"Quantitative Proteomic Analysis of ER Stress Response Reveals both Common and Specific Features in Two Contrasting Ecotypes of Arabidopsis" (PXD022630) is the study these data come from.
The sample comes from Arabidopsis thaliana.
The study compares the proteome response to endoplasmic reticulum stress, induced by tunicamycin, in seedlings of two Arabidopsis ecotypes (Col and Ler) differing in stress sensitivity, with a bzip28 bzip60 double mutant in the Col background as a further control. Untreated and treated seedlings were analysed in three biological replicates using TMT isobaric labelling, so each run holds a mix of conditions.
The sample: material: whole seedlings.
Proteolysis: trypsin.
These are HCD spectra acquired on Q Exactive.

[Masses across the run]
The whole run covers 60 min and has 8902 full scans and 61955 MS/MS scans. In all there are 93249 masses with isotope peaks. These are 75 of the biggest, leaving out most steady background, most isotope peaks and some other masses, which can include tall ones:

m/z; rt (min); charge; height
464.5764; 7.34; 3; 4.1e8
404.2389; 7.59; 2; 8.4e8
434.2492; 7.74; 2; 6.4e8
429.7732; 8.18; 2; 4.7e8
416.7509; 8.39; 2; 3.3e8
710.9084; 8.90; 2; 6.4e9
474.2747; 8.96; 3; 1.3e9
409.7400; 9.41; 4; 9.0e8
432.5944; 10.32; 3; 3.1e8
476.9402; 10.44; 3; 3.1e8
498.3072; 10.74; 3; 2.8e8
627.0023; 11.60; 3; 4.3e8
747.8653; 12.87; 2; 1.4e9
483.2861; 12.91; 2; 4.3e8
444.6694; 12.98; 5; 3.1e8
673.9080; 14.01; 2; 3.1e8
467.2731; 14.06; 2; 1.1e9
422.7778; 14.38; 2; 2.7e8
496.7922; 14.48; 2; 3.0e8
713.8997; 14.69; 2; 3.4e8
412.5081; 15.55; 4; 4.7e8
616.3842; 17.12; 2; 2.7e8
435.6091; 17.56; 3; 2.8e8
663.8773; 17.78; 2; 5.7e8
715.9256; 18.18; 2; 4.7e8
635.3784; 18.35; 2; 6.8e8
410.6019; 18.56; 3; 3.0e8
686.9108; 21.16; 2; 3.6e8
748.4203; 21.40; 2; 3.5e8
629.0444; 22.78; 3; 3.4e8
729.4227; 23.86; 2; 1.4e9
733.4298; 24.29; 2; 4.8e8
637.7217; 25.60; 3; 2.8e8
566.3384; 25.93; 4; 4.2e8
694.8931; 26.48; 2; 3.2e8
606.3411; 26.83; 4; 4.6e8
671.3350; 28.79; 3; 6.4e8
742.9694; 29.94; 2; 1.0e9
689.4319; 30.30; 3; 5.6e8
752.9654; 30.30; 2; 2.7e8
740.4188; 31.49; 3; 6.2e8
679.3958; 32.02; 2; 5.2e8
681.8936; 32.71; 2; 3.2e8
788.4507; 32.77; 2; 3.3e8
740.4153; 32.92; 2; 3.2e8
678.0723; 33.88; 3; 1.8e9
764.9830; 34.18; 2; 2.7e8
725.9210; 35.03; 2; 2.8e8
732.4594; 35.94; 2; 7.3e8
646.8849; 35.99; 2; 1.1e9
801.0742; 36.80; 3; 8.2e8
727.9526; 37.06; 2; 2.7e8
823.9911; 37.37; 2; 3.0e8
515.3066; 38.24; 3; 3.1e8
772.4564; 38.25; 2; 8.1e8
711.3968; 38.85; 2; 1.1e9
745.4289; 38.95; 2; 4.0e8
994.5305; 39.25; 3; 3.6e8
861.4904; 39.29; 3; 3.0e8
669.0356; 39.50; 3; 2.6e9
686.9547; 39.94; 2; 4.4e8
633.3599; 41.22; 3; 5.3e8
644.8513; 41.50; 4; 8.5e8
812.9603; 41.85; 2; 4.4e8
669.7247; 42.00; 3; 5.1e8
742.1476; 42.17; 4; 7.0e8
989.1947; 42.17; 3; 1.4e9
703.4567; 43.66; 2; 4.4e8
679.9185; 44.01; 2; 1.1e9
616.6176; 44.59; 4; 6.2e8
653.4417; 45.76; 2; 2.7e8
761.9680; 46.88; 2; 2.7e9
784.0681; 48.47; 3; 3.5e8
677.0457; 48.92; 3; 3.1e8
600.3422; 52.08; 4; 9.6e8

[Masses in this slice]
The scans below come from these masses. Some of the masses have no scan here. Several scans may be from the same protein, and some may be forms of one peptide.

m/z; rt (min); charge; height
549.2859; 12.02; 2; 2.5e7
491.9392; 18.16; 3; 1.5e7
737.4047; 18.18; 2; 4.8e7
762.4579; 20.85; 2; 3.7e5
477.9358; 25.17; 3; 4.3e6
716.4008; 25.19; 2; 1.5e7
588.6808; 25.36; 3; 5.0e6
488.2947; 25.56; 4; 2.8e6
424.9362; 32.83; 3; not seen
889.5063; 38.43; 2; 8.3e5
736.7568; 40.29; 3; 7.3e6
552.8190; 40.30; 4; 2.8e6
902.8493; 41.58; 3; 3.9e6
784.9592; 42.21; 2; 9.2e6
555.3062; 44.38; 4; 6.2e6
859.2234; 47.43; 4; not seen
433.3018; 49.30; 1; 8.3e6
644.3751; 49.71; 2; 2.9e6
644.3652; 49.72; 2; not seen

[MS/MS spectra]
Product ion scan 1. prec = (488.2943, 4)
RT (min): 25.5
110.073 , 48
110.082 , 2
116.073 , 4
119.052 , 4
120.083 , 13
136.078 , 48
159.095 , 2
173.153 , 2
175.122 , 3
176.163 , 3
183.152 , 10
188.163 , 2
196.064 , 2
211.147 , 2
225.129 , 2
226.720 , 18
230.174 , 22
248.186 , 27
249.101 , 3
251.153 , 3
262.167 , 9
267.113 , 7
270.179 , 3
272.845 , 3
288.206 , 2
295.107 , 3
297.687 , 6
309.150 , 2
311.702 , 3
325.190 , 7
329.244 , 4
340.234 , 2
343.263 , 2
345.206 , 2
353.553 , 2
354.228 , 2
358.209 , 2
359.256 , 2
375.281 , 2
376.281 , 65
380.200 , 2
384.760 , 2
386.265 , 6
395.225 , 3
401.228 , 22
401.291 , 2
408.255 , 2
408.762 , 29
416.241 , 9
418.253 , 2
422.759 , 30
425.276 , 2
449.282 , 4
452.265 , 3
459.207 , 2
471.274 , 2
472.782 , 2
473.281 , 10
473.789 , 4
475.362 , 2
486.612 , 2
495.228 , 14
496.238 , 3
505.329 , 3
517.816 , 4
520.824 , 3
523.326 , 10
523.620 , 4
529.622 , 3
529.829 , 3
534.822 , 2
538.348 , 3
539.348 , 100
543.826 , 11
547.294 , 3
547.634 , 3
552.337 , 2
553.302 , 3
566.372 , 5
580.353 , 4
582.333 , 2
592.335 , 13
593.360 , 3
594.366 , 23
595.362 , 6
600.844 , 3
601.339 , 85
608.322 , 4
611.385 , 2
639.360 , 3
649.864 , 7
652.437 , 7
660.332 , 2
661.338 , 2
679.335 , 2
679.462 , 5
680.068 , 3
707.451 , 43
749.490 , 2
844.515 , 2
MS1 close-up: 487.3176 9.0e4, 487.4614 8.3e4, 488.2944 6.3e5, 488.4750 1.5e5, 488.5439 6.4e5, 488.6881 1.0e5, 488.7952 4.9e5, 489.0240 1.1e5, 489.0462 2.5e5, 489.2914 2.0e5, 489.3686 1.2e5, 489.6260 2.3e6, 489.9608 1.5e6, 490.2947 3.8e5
Ions assigned: {"y1 +K(+229.16)": 376.28, "y2 +Y": 539.35, "y2 2+": 270.18, "y3 +L": 652.44, "y4 +P": 749.49, "b1 +(+229.16)-V": 329.24, "b2 +G": 386.27, "b3 +H": 523.33, "b3 2+": 262.17, "b4 +A": 594.37, "b4 2+": 297.69, "b5 +L": 707.45, "b5 2+": 354.23, "b6 +H": 844.52, "b6 2+": 422.76, "b7 3+ +E": 325.19, "b8 2+ +L": 543.83, "b9 2+ +D": 601.34, "b9 3+": 401.23, "b10 2+ +P": 649.86, "b11 3+ +L": 471.27, "y1-NH3": 359.26, "b8-H2O 2+": 534.82, "b9-H2O 2+": 592.34, "a4": 566.37, "a5": 679.46, "int(PL-CO)": 183.15, "int(PL)": 211.15, "int(HE-H2O)": 249.10, "int(LH)": 251.15, "int(HE)": 267.11, "int(LHE)": 380.20, "int(HELD)": 495.23, "immonium H": 110.07, "immonium Y": 136.08, "cleaved tag": 230.17, "int(HELD) isotope": 496.24, "b4 isotope": 595.36}
Candidate: (+229.16)-VGHALHELDPLYK(+229.16) (near certain)
Protein: Phytanoyl-CoA dioxygenase (PAHX, Q9ZVF6)

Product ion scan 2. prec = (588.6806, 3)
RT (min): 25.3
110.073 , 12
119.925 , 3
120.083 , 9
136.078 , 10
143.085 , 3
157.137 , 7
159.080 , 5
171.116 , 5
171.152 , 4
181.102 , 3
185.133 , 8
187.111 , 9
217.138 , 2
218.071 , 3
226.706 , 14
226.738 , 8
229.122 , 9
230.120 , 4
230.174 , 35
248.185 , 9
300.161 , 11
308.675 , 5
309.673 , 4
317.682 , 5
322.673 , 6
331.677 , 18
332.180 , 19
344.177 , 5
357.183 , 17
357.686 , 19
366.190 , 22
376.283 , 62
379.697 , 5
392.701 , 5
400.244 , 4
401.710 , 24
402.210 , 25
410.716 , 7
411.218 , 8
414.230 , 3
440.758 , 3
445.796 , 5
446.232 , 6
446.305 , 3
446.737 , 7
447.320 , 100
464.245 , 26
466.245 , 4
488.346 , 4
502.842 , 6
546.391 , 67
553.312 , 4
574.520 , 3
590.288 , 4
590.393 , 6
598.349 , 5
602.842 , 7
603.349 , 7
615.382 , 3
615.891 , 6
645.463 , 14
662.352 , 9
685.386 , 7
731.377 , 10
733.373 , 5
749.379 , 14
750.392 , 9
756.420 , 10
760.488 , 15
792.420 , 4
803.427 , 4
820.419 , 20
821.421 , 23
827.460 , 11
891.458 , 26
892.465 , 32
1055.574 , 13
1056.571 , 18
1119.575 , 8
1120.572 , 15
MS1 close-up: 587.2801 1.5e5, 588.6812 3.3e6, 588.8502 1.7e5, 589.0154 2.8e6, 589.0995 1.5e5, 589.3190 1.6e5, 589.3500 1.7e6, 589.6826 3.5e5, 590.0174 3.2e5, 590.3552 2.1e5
Ions assigned: {"y1 +K(+229.16)": 376.28, "y2 +A": 447.32, "y3 +V": 546.39, "y4 +V": 645.46, "y5 +D": 760.49, "b2 +(+229.16)-SM(+15.99)": 464.25, "b4 +PT": 662.35, "b5 +S": 749.38, "b6 +A": 820.42, "b7 +A": 891.46, "b9 +LD": 1119.58, "b2-CH4SO": 400.24, "b2-H2O": 446.23, "b4-CH4SO": 598.35, "b5-CH4SO": 685.39, "b5-H2O": 731.38, "b6-CH4SO": 756.42, "b7-CH4SO": 827.46, "b9-CH4SO": 1055.57, "a6": 792.42, "int(SAA)": 230.12, "int(ALD)": 300.16, "int(PTSA)": 357.18, "cleaved tag": 230.17, "b5 isotope": 750.39}
Candidate: (+229.16)-SM(+15.99)PTSAALDVVAK(+229.16) (near certain)
Protein: Probable phosphoglucomutase, cytoplasmic 2 (At1g70730, Q9SGC1) (or a close relative)

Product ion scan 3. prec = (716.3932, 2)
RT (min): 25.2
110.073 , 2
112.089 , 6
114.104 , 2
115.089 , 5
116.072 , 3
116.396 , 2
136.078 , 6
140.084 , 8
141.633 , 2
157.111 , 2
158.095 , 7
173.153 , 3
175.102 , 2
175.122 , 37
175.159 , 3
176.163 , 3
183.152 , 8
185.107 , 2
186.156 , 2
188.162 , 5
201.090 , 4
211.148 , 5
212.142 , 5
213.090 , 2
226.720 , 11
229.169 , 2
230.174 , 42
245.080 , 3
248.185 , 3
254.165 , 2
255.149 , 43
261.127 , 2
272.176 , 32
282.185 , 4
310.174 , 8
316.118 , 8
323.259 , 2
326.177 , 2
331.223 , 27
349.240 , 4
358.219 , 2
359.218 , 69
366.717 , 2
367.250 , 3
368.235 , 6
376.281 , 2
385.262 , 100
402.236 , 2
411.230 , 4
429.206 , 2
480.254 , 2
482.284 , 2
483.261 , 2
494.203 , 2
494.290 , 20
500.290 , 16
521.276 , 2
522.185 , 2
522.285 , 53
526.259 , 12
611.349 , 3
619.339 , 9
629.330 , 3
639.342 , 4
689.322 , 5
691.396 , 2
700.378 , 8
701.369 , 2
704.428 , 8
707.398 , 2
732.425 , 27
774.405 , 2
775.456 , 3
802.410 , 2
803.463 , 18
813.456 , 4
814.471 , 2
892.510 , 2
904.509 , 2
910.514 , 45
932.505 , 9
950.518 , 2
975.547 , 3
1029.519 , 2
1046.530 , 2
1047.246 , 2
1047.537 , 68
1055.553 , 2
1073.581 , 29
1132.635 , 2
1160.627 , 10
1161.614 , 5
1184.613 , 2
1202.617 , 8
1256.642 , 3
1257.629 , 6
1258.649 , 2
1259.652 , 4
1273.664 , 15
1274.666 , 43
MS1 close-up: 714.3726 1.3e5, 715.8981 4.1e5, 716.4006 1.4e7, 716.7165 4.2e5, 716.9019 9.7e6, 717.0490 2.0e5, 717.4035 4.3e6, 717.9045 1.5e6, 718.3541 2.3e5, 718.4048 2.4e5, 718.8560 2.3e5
Ions assigned: {"y1 +R": 175.12, "y2 +P": 272.18, "y3 +L": 385.26, "y4 +D": 500.29, "y5 +E": 629.33, "y6 +A": 700.38, "y7 +I": 813.46, "y8 +P": 910.51, "y9 +Y": 1073.58, "b1 +(+229.16)-E": 359.22, "b2 +Y": 522.29, "b3 +P": 619.34, "b4 +I": 732.43, "b5 +A": 803.46, "b6 +E": 932.51, "b7 +D": 1047.54, "b8 +L": 1160.63, "y1-H2O": 157.11, "y1-NH3": 158.10, "y2-H2O": 254.17, "y2-NH3": 255.15, "y3-H2O": 367.25, "y3-NH3": 368.24, "y4-H2O": 482.28, "y4-NH3": 483.26, "y8-H2O": 892.51, "b7-H2O": 1029.52, "a1": 331.22, "a2": 494.29, "a4": 704.43, "a6": 904.51, "a8": 1132.64, "precursor-H2O 2+": 707.40, "int(PI-CO)": 183.15, "int(AE)": 201.09, "int(PI)": 211.15, "int(ED)": 245.08, "int(YP)": 261.13, "int(PIA)": 282.19, "int(AED)": 316.12, "int(DLP)": 326.18, "int(PIAE)": 411.23, "int(IAED)": 429.21, "int(PIAED)": 526.26, "int(PIAEDL)": 639.34, "immonium R-NH3": 112.09, "immonium Y": 136.08, "cleaved tag": 230.17, "y7 isotope": 814.47, "b8 isotope": 1161.61}
Candidate: (+229.16)-EYPIAEDLPR (near certain)
Protein: Probable phosphoglucomutase, cytoplasmic 2 (At1g70730, Q9SGC1)

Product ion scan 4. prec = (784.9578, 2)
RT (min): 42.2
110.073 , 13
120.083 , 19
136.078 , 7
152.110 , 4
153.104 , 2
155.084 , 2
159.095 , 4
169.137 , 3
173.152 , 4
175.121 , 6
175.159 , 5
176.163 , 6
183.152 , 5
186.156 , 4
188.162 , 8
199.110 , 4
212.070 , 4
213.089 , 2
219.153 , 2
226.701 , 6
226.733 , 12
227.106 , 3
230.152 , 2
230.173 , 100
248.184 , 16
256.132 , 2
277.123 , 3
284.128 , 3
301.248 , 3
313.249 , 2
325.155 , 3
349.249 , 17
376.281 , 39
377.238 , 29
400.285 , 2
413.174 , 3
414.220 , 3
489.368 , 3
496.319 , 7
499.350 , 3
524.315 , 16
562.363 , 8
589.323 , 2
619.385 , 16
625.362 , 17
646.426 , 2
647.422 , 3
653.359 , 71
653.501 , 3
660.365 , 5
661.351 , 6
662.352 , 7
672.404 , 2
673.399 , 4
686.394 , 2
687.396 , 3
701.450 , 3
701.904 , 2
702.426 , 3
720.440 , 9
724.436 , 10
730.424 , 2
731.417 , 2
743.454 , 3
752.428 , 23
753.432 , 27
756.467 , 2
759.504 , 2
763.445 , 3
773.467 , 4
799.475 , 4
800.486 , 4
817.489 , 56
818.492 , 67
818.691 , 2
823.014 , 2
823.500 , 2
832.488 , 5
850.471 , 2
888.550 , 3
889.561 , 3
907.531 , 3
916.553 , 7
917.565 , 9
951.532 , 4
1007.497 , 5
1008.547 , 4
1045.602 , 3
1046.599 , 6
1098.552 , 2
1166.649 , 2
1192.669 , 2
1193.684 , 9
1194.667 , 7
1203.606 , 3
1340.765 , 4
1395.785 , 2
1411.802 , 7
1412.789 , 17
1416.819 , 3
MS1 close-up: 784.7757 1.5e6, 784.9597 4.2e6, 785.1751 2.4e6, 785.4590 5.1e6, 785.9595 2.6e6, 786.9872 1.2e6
Ions assigned: {"y1 +K(+229.16)": 376.28, "y2 +W": 562.36, "y3 +G": 619.39, "y4 +T": 720.44, "y5 +P": 817.49, "y6 +V": 916.55, "y7 +E": 1045.60, "y8 +F": 1192.67, "b2 +(+229.16)-FF": 524.32, "b3 +E": 653.36, "b4 +V": 752.43, "y4-H2O": 702.43, "y5-H2O": 799.48, "a1": 349.25, "a2": 496.32, "a3": 625.36, "a4": 724.44, "int(PTG)": 256.13, "immonium F": 120.08, "immonium W": 159.10, "cleaved tag": 230.17}
Candidate: (+229.16)-FFEVPTGWK(+229.16) (near certain)
Protein: Probable phosphoglucomutase, cytoplasmic 2 (At1g70730, Q9SGC1) (or a close relative)
Apparently also in the isolation window: (+229.16)-GLVFIEM(+15.99)ASPEEAATALK(+229.16) (3+), giving b2 400.29, y2 489.37, b3 499.35, b4 646.43, b5 759.50, b6 888.55

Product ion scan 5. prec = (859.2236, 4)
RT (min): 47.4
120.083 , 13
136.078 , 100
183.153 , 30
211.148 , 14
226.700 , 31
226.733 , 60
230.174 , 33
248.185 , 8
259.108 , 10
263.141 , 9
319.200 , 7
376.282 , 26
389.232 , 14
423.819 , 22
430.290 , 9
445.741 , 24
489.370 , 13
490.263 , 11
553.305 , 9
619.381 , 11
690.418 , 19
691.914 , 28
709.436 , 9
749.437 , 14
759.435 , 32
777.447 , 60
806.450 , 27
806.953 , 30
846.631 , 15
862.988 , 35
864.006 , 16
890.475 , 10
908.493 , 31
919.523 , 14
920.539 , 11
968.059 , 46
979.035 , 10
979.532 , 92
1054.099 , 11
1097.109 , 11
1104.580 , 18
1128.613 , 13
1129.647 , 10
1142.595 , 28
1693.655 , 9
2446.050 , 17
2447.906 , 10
Ions assigned: {"y1 +K(+229.16)": 376.28, "y2 +L": 489.37, "y3 +K(+229.16)": 846.63, "y3 2+": 423.82, "y7 2+": 691.91, "y8 2+ +D": 749.44, "y9 2+ +N": 806.45, "y10 2+ +L": 862.99, "y11 2+ +I": 919.52, "y12 2+ +P": 968.06, "y15 2+ +SGN": 1097.11, "b3 +(+229.16)-FLE": 619.38, "b4 +A": 690.42, "b5 +S": 777.45, "b6 +M": 908.49, "b7 +A": 979.53, "b8 +Y": 1142.60, "b5-H2O": 759.44, "b6-H2O": 890.48, "int(PI-CO)": 183.15, "int(PI)": 211.15, "int(SGN)": 259.11, "int(YV)": 263.14, "int(PILND)": 553.31, "immonium F": 120.08, "immonium Y": 136.08, "cleaved tag": 230.17, "y9 2+ isotope": 806.95}
Candidate: (+229.16)-FLEASMAYVSGNPILNDEEYDK(+229.16)LK(+229.16) (near certain)
Protein: PGR5-like protein 1A, chloroplastic (PGRL1A, Q8H112)

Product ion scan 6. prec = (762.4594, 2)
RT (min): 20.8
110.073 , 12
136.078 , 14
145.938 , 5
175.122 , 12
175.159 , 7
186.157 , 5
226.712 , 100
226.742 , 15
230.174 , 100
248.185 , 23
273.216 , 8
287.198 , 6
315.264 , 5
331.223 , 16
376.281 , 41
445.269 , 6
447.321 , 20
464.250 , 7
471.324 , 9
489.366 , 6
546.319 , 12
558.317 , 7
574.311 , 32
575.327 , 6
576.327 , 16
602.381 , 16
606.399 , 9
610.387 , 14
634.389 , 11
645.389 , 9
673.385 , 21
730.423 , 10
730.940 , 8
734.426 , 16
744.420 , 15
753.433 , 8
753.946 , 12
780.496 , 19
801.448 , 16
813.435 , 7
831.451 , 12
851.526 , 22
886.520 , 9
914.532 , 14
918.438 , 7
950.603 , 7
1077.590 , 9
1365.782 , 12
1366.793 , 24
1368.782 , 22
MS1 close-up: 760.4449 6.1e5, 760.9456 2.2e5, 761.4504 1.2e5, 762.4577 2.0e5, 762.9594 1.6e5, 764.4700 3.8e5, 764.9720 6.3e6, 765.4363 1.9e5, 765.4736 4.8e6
Ions assigned: {"y1 +K(+229.16)": 376.28, "y2 +A": 447.32, "y3 +Y": 610.39, "y5 +GL": 780.50, "y6 +A": 851.53, "y7 +V": 950.60, "b1 +(+229.16)-T": 331.22, "b2 +N": 445.27, "b3 +E": 574.31, "b4 +V": 673.39, "b5 +A": 744.42, "b6 +G": 801.45, "b7 +L": 914.53, "b8 +Y": 1077.59, "a3": 546.32, "a4": 645.39, "precursor-NH3 2+": 753.95, "immonium Y": 136.08, "cleaved tag": 230.17}
Candidate: (+229.16)-TNEVAGLYAK(+229.16) (near certain)
Protein: GDSL esterase/lipase At5g45920 (At5g45920, Q6NMR9)

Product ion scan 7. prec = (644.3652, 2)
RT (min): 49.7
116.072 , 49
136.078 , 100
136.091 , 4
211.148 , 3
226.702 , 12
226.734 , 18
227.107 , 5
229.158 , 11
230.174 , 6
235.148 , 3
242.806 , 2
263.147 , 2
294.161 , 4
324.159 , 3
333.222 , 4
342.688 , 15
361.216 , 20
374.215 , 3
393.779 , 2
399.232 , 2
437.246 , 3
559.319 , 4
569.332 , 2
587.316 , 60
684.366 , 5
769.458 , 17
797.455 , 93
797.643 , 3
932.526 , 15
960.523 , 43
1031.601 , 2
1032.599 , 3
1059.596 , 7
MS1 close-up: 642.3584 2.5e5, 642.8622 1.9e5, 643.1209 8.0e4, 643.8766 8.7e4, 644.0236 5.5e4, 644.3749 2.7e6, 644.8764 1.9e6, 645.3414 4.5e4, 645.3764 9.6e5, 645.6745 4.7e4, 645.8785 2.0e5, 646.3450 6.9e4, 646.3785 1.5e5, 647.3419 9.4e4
Ions assigned: {"y1 +P": 116.07, "y2 +L": 229.16, "b1 +(+229.16)-M": 361.22, "b3 +PE": 587.32, "b4 +P": 684.37, "b5 +L": 797.46, "b6 +Y": 960.52, "b7 +V": 1059.60, "y2-H2O": 211.15, "a1": 333.22, "a3": 559.32, "a5": 769.46, "a6": 932.53, "a7": 1031.60, "int(PE)": 227.11, "int(YV-CO)": 235.15, "int(YV)": 263.15, "int(PEP)": 324.16, "int(PLY)": 374.22, "int(PEPL)": 437.25, "immonium Y": 136.08, "cleaved tag": 230.17, "a7 isotope": 1032.60}
Candidate: (+229.16)-MPEPLYVLP (very likely)
Protein: Phytanoyl-CoA dioxygenase (PAHX, Q9ZVF6)

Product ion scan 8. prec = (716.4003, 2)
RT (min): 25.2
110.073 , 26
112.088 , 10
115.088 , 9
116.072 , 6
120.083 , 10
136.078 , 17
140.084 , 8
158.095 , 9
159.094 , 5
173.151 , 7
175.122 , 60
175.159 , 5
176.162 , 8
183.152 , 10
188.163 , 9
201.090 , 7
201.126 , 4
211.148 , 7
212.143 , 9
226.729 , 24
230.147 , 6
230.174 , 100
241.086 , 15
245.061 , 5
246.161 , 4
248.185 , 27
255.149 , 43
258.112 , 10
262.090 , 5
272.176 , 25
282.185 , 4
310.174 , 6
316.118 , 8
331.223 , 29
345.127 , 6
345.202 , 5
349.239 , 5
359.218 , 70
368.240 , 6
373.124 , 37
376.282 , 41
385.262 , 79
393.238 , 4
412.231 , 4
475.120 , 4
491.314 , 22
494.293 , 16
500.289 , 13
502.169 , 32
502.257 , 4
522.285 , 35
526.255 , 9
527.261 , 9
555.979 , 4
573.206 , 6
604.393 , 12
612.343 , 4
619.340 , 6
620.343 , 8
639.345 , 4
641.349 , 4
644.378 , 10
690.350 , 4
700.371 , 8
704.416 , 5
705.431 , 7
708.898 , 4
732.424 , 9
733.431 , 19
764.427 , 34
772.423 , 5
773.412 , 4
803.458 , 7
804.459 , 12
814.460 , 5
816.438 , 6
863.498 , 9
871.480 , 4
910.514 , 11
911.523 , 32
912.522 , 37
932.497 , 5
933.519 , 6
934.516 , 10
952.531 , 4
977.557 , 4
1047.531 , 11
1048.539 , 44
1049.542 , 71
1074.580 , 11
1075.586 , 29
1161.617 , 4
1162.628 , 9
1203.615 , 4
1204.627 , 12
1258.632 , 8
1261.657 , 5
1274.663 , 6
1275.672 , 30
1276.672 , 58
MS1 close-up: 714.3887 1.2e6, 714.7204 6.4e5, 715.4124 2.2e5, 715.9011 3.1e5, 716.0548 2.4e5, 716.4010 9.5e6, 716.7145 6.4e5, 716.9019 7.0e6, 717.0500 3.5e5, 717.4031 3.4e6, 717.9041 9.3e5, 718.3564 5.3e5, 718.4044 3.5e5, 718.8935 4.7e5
Same precursor as scan 3 and at about the same time. Recurring here: scan 3's b6, b7, y1, y2, y3, y4, y6 and y8.
Ions assigned: {"y1 +R": 175.12, "y2 +P": 272.18, "y3 +L": 385.26, "y4 +D": 500.29, "y6 +AE": 700.37, "y8 +PI": 910.51, "b1 +(+229.16)-E": 359.22, "b2 +Y": 522.29, "b3 +P": 619.34, "b4 +I": 732.42, "b5 +A": 803.46, "b6 +E": 932.50, "b7 +D": 1047.53, "y1-NH3": 158.10, "y2-NH3": 255.15, "y3-NH3": 368.24, "a1": 331.22, "a2": 494.29, "int(PIA)": 282.19, "int(AED)": 316.12, "int(PIAED)": 526.26, "int(PIAEDL)": 639.35, "immonium R-NH3": 112.09, "immonium Y": 136.08, "cleaved tag": 230.17}
Candidate: (+229.16)-EYPIAEDLPR (near certain)
Protein: Probable phosphoglucomutase, cytoplasmic 2 (At1g70730, Q9SGC1)

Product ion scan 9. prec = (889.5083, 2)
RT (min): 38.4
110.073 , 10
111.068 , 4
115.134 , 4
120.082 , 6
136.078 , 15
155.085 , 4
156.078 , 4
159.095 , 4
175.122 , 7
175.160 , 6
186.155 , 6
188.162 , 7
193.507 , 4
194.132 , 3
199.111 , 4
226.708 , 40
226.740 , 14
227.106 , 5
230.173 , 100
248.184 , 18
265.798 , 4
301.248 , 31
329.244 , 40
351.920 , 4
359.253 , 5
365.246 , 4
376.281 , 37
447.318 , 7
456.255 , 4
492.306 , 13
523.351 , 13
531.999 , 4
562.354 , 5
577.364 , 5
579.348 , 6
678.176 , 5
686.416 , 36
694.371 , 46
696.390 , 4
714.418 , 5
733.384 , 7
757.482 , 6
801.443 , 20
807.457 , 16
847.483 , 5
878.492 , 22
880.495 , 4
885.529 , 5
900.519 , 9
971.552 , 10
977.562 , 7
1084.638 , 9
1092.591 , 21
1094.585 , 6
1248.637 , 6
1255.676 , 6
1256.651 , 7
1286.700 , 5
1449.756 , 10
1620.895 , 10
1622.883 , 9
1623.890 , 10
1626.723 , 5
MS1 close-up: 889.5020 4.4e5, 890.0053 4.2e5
Ions assigned: {"y1 +K(+229.16)": 376.28, "y2 +F": 523.35, "y3 +Y": 686.42, "y4 +D": 801.44, "y5 +V": 900.52, "y6 +A": 971.55, "y7 +L": 1084.64, "y9 +SD": 1286.70, "y10 +Y": 1449.76, "b1 +(+229.16)-V": 329.24, "b2 +Y": 492.31, "b3 +S": 579.35, "b4 +D": 694.37, "b5 +L": 807.46, "b6 +A": 878.49, "b7 +V": 977.56, "b8 +D": 1092.59, "y1-NH3": 359.25, "a1": 301.25, "precursor-H2O 2+": 880.50, "immonium F": 120.08, "immonium Y": 136.08, "cleaved tag": 230.17}
Candidate: (+229.16)-VYSDLAVDYFK(+229.16) (near certain)
Protein: PGR5-like protein 1A, chloroplastic (PGRL1A, Q8H112)

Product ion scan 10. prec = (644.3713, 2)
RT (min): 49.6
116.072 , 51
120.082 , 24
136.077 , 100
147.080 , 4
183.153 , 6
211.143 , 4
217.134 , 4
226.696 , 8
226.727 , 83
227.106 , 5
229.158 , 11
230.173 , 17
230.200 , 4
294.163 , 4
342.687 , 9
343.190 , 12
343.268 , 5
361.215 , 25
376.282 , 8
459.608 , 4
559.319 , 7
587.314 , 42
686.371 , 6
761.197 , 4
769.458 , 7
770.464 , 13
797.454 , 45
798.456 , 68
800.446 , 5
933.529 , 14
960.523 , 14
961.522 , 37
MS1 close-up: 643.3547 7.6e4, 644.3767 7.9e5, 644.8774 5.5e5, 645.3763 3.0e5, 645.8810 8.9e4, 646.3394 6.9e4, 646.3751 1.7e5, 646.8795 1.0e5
The same precursor as scan 7 and at about the same time. Shared peaks include that scan's b1, b3, b5, b6, y1 and y2.
Ions assigned: {"y1 +P": 116.07, "y2 +L": 229.16, "b1 +(+229.16)-M": 361.22, "b3 +PE": 587.31, "b5 +PL": 797.45, "b6 +Y": 960.52, "y2-H2O": 211.14, "a3": 559.32, "a5": 769.46, "int(PE)": 227.11, "immonium Y": 136.08, "cleaved tag": 230.17}
Candidate: (+229.16)-MPEPLYVLP (near certain)
Protein: Phytanoyl-CoA dioxygenase (PAHX, Q9ZVF6)

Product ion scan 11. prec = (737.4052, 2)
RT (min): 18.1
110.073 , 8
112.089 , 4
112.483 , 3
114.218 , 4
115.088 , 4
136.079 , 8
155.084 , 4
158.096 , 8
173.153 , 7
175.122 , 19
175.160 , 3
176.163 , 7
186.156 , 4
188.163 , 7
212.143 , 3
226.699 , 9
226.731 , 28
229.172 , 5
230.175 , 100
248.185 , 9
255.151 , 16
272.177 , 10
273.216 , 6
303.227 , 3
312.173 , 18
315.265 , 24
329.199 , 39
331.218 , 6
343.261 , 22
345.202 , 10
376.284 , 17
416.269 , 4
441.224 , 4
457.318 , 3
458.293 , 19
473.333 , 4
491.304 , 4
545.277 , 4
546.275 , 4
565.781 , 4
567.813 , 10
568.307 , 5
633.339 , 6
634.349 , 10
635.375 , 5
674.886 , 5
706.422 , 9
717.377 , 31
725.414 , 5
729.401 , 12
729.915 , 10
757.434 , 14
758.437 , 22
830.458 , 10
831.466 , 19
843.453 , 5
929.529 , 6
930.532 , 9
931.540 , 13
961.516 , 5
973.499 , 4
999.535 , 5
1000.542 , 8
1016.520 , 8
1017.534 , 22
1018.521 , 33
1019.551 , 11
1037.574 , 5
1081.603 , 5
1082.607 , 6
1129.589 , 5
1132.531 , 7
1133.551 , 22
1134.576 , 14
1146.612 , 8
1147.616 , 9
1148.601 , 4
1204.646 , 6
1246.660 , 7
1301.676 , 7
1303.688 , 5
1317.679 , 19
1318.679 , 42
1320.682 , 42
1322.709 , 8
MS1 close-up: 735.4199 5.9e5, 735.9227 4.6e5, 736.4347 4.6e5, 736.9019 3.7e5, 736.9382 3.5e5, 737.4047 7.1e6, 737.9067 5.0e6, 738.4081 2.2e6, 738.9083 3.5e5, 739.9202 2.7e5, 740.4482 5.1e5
Ions assigned: {"y1 +R": 175.12, "y2 +P": 272.18, "y3 +G": 329.20, "y5 +SE": 545.28, "y7 +IV": 757.43, "y10 +GSD": 1016.52, "b1 +(+229.16)-I": 343.26, "b2 +D": 458.29, "b5 +GSD": 717.38, "b6 +I": 830.46, "b7 +V": 929.53, "y1-NH3": 158.10, "y2-NH3": 255.15, "y3-NH3": 312.17, "a1": 315.27, "immonium R-NH3": 112.09, "cleaved tag": 230.18}
Candidate: (+229.16)-IDGSDIVSEGPR (near certain)
Protein: PGR5-like protein 1A, chloroplastic (PGRL1A, Q8H112)

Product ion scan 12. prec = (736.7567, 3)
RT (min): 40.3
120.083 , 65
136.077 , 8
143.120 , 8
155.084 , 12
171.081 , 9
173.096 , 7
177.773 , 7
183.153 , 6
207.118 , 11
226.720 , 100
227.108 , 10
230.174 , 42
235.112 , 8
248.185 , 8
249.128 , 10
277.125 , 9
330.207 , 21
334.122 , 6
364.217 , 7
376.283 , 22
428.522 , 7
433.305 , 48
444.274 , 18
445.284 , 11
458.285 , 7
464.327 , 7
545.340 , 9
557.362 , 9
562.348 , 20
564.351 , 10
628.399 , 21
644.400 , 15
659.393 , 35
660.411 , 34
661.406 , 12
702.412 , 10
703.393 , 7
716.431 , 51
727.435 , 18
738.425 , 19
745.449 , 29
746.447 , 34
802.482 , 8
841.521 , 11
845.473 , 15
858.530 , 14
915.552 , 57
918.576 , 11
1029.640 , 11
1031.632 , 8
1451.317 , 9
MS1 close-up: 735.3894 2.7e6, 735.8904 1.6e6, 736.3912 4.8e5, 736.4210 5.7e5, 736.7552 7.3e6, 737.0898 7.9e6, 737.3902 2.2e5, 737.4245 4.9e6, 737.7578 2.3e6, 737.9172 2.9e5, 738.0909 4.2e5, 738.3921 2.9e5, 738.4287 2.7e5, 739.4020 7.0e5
Ions assigned: {"y1 +K(+229.16)": 376.28, "y2 +G": 433.31, "y3 +E": 562.35, "y4 2+ +P": 330.21, "y5 +G": 716.43, "y6 +E": 845.47, "b2 +(+229.16)-VD": 444.27, "b3 +I": 557.36, "b4 +S": 644.40, "b5 +T": 745.45, "b6 +I": 858.53, "b7 +G": 915.55, "b5-H2O": 727.44, "int(GP)": 155.08, "int(SF-CO)": 207.12, "int(PE)": 227.11, "int(SF)": 235.11, "int(FE-CO)": 249.13, "int(FE)": 277.13, "immonium F": 120.08, "cleaved tag": 230.17, "b2 isotope": 445.28}
Candidate: (+229.16)-VDISTIGITSFEGPEGK(+229.16) (near certain)
Protein: Probable phosphoglucomutase, cytoplasmic 2 (At1g70730, Q9SGC1)

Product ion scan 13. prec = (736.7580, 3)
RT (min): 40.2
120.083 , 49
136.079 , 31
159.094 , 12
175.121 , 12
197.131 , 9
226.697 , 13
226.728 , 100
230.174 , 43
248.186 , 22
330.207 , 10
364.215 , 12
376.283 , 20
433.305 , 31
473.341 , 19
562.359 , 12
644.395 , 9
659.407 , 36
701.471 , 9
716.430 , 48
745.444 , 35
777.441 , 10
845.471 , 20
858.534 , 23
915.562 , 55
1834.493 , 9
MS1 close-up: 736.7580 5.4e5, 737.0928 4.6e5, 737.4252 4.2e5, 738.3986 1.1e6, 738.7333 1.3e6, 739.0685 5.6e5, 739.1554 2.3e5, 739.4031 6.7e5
The same precursor as scan 12 and at about the same time. The peaks in common include scan 12's b5, b6, b7, y1, y2, y4 2+, y5 and y6.
Ions assigned: {"y1 +K(+229.16)": 376.28, "y2 +G": 433.31, "y4 +PE": 659.41, "y4 2+": 330.21, "y5 +G": 716.43, "y6 +E": 845.47, "b4": 644.40, "b5 +T": 745.44, "b6 +I": 858.53, "b7 +G": 915.56, "immonium F": 120.08, "cleaved tag": 230.17}
Candidate: (+229.16)-VDISTIGITSFEGPEGK(+229.16) (near certain)
Protein: Probable phosphoglucomutase, cytoplasmic 2 (At1g70730, Q9SGC1)

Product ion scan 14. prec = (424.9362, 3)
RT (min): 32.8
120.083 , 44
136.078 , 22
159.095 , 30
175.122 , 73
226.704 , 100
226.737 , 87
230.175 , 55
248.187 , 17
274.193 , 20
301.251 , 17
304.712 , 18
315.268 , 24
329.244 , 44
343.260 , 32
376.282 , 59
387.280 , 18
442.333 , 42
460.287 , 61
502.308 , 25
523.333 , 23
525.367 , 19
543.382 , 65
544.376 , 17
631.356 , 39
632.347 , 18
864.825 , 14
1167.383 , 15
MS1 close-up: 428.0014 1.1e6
Ions assigned: {"y1 +R": 175.12, "y2 +V": 274.19, "y3 +I": 387.28, "y4 +D": 502.31, "y5 +E": 631.36, "b1 +(+229.16)-L": 343.26, "b2 +V": 442.33, "b3 +T": 543.38, "b3-H2O": 525.37, "a1": 315.27, "cleaved tag": 230.18}
Candidate: (+229.16)-LVTVEDIVR (near certain)
Protein: Probable phosphoglucomutase, cytoplasmic 2 (At1g70730, Q9SGC1)

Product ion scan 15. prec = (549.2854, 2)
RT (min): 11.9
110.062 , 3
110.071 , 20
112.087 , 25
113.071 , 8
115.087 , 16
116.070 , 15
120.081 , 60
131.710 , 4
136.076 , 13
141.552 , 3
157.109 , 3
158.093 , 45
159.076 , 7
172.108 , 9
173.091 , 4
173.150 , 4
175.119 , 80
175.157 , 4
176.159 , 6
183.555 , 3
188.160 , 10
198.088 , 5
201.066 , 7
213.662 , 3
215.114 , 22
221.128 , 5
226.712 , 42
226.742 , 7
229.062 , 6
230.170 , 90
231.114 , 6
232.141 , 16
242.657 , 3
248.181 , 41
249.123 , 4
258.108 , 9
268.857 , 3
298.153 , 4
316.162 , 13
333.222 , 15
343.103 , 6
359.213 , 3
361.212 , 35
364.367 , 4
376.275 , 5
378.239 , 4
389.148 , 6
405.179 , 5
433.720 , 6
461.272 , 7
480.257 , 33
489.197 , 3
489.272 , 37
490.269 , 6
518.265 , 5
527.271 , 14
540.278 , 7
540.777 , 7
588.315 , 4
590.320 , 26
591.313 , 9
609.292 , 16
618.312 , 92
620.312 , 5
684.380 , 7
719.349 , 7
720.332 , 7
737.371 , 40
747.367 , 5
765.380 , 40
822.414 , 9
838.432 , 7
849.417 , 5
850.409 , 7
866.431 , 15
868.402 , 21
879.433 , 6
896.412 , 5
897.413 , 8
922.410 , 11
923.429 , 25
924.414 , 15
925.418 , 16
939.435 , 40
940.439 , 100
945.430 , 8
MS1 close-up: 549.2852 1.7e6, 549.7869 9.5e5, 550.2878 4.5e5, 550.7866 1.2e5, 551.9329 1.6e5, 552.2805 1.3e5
Ions assigned: {"y1 +R": 175.12, "y2 +G": 232.14, "y4 +FT": 480.26, "b1 +(+229.16)-M": 361.21, "b2 +Q": 489.27, "b3 +E": 618.31, "b4 +F": 765.38, "b5 +T": 866.43, "y1-H2O": 157.11, "y1-NH3": 158.09, "y2-NH3": 215.11, "y3-NH3": 316.16, "y6-H2O": 719.35, "y6-NH3": 720.33, "b4-H2O": 747.37, "a2": 461.27, "a3": 590.32, "a5": 838.43, "precursor-H2O 2+": 540.28, "precursor-NH3 2+": 540.78, "int(TG)": 159.08, "int(FT-CO)": 221.13, "int(FT-H2O)": 231.11, "int(FT)": 249.12, "int(QE)": 258.11, "int(QEF)": 405.18, "immonium R-NH3": 112.09, "immonium F": 120.08, "cleaved tag": 230.17, "b2 isotope": 490.27}
Candidate: (+229.16)-MQEFTGR (very likely)
Protein: Probable phosphoglucomutase, cytoplasmic 2 (At1g70730, Q9SGC1)

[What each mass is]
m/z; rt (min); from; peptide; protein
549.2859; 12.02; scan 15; (+229.16)-MQEFTGR; At1g70730
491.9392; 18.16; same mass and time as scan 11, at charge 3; (+229.16)-IDGSDIVSEGPR; PGRL1A
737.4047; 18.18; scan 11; (+229.16)-IDGSDIVSEGPR; PGRL1A
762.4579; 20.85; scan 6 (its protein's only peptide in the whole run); (+229.16)-TNEVAGLYAK(+229.16); At5g45920 (rests on one peptide)
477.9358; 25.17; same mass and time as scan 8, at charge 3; (+229.16)-EYPIAEDLPR; At1g70730
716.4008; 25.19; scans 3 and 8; (+229.16)-EYPIAEDLPR; At1g70730
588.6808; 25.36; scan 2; (+229.16)-SM(+15.99)PTSAALDVVAK(+229.16); At1g70730 (or a close relative)
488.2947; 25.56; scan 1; (+229.16)-VGHALHELDPLYK(+229.16); PAHX
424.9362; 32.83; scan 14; (+229.16)-LVTVEDIVR; At1g70730
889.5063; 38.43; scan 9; (+229.16)-VYSDLAVDYFK(+229.16); PGRL1A
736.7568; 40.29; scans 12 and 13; (+229.16)-VDISTIGITSFEGPEGK(+229.16); At1g70730
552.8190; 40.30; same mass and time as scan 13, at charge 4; (+229.16)-VDISTIGITSFEGPEGK(+229.16); At1g70730
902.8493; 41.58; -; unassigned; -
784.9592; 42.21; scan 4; (+229.16)-FFEVPTGWK(+229.16); At1g70730 (or a close relative)
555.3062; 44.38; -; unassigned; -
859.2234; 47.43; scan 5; (+229.16)-FLEASMAYVSGNPILNDEEYDK(+229.16)LK(+229.16); PGRL1A
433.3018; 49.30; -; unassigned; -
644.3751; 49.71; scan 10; (+229.16)-MPEPLYVLP; PAHX
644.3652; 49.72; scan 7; (+229.16)-MPEPLYVLP; PAHX

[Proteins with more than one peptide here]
- Scans 1, 7 and 10: 2 peptides of Phytanoyl-CoA dioxygenase (PAHX, Q9ZVF6). These scans cover residues 100-112 and 275-283 of its 283 residues.
- Scans 2, 3, 4, 8, 12, 13, 14 and 15: 6 peptides of Probable phosphoglucomutase, cytoplasmic 2 (At1g70730, Q9SGC1). These scans cover residues 163-189, 346-358, 364-372, 428-436 and 572-578 of its 585 residues. 2 of the peptides could also come from a close relative.
- Scans 5, 9 and 11: 3 peptides of PGR5-like protein 1A, chloroplastic (PGRL1A, Q8H112). These scans cover residues 143-166, 171-182 and 190-200 of its 324 residues.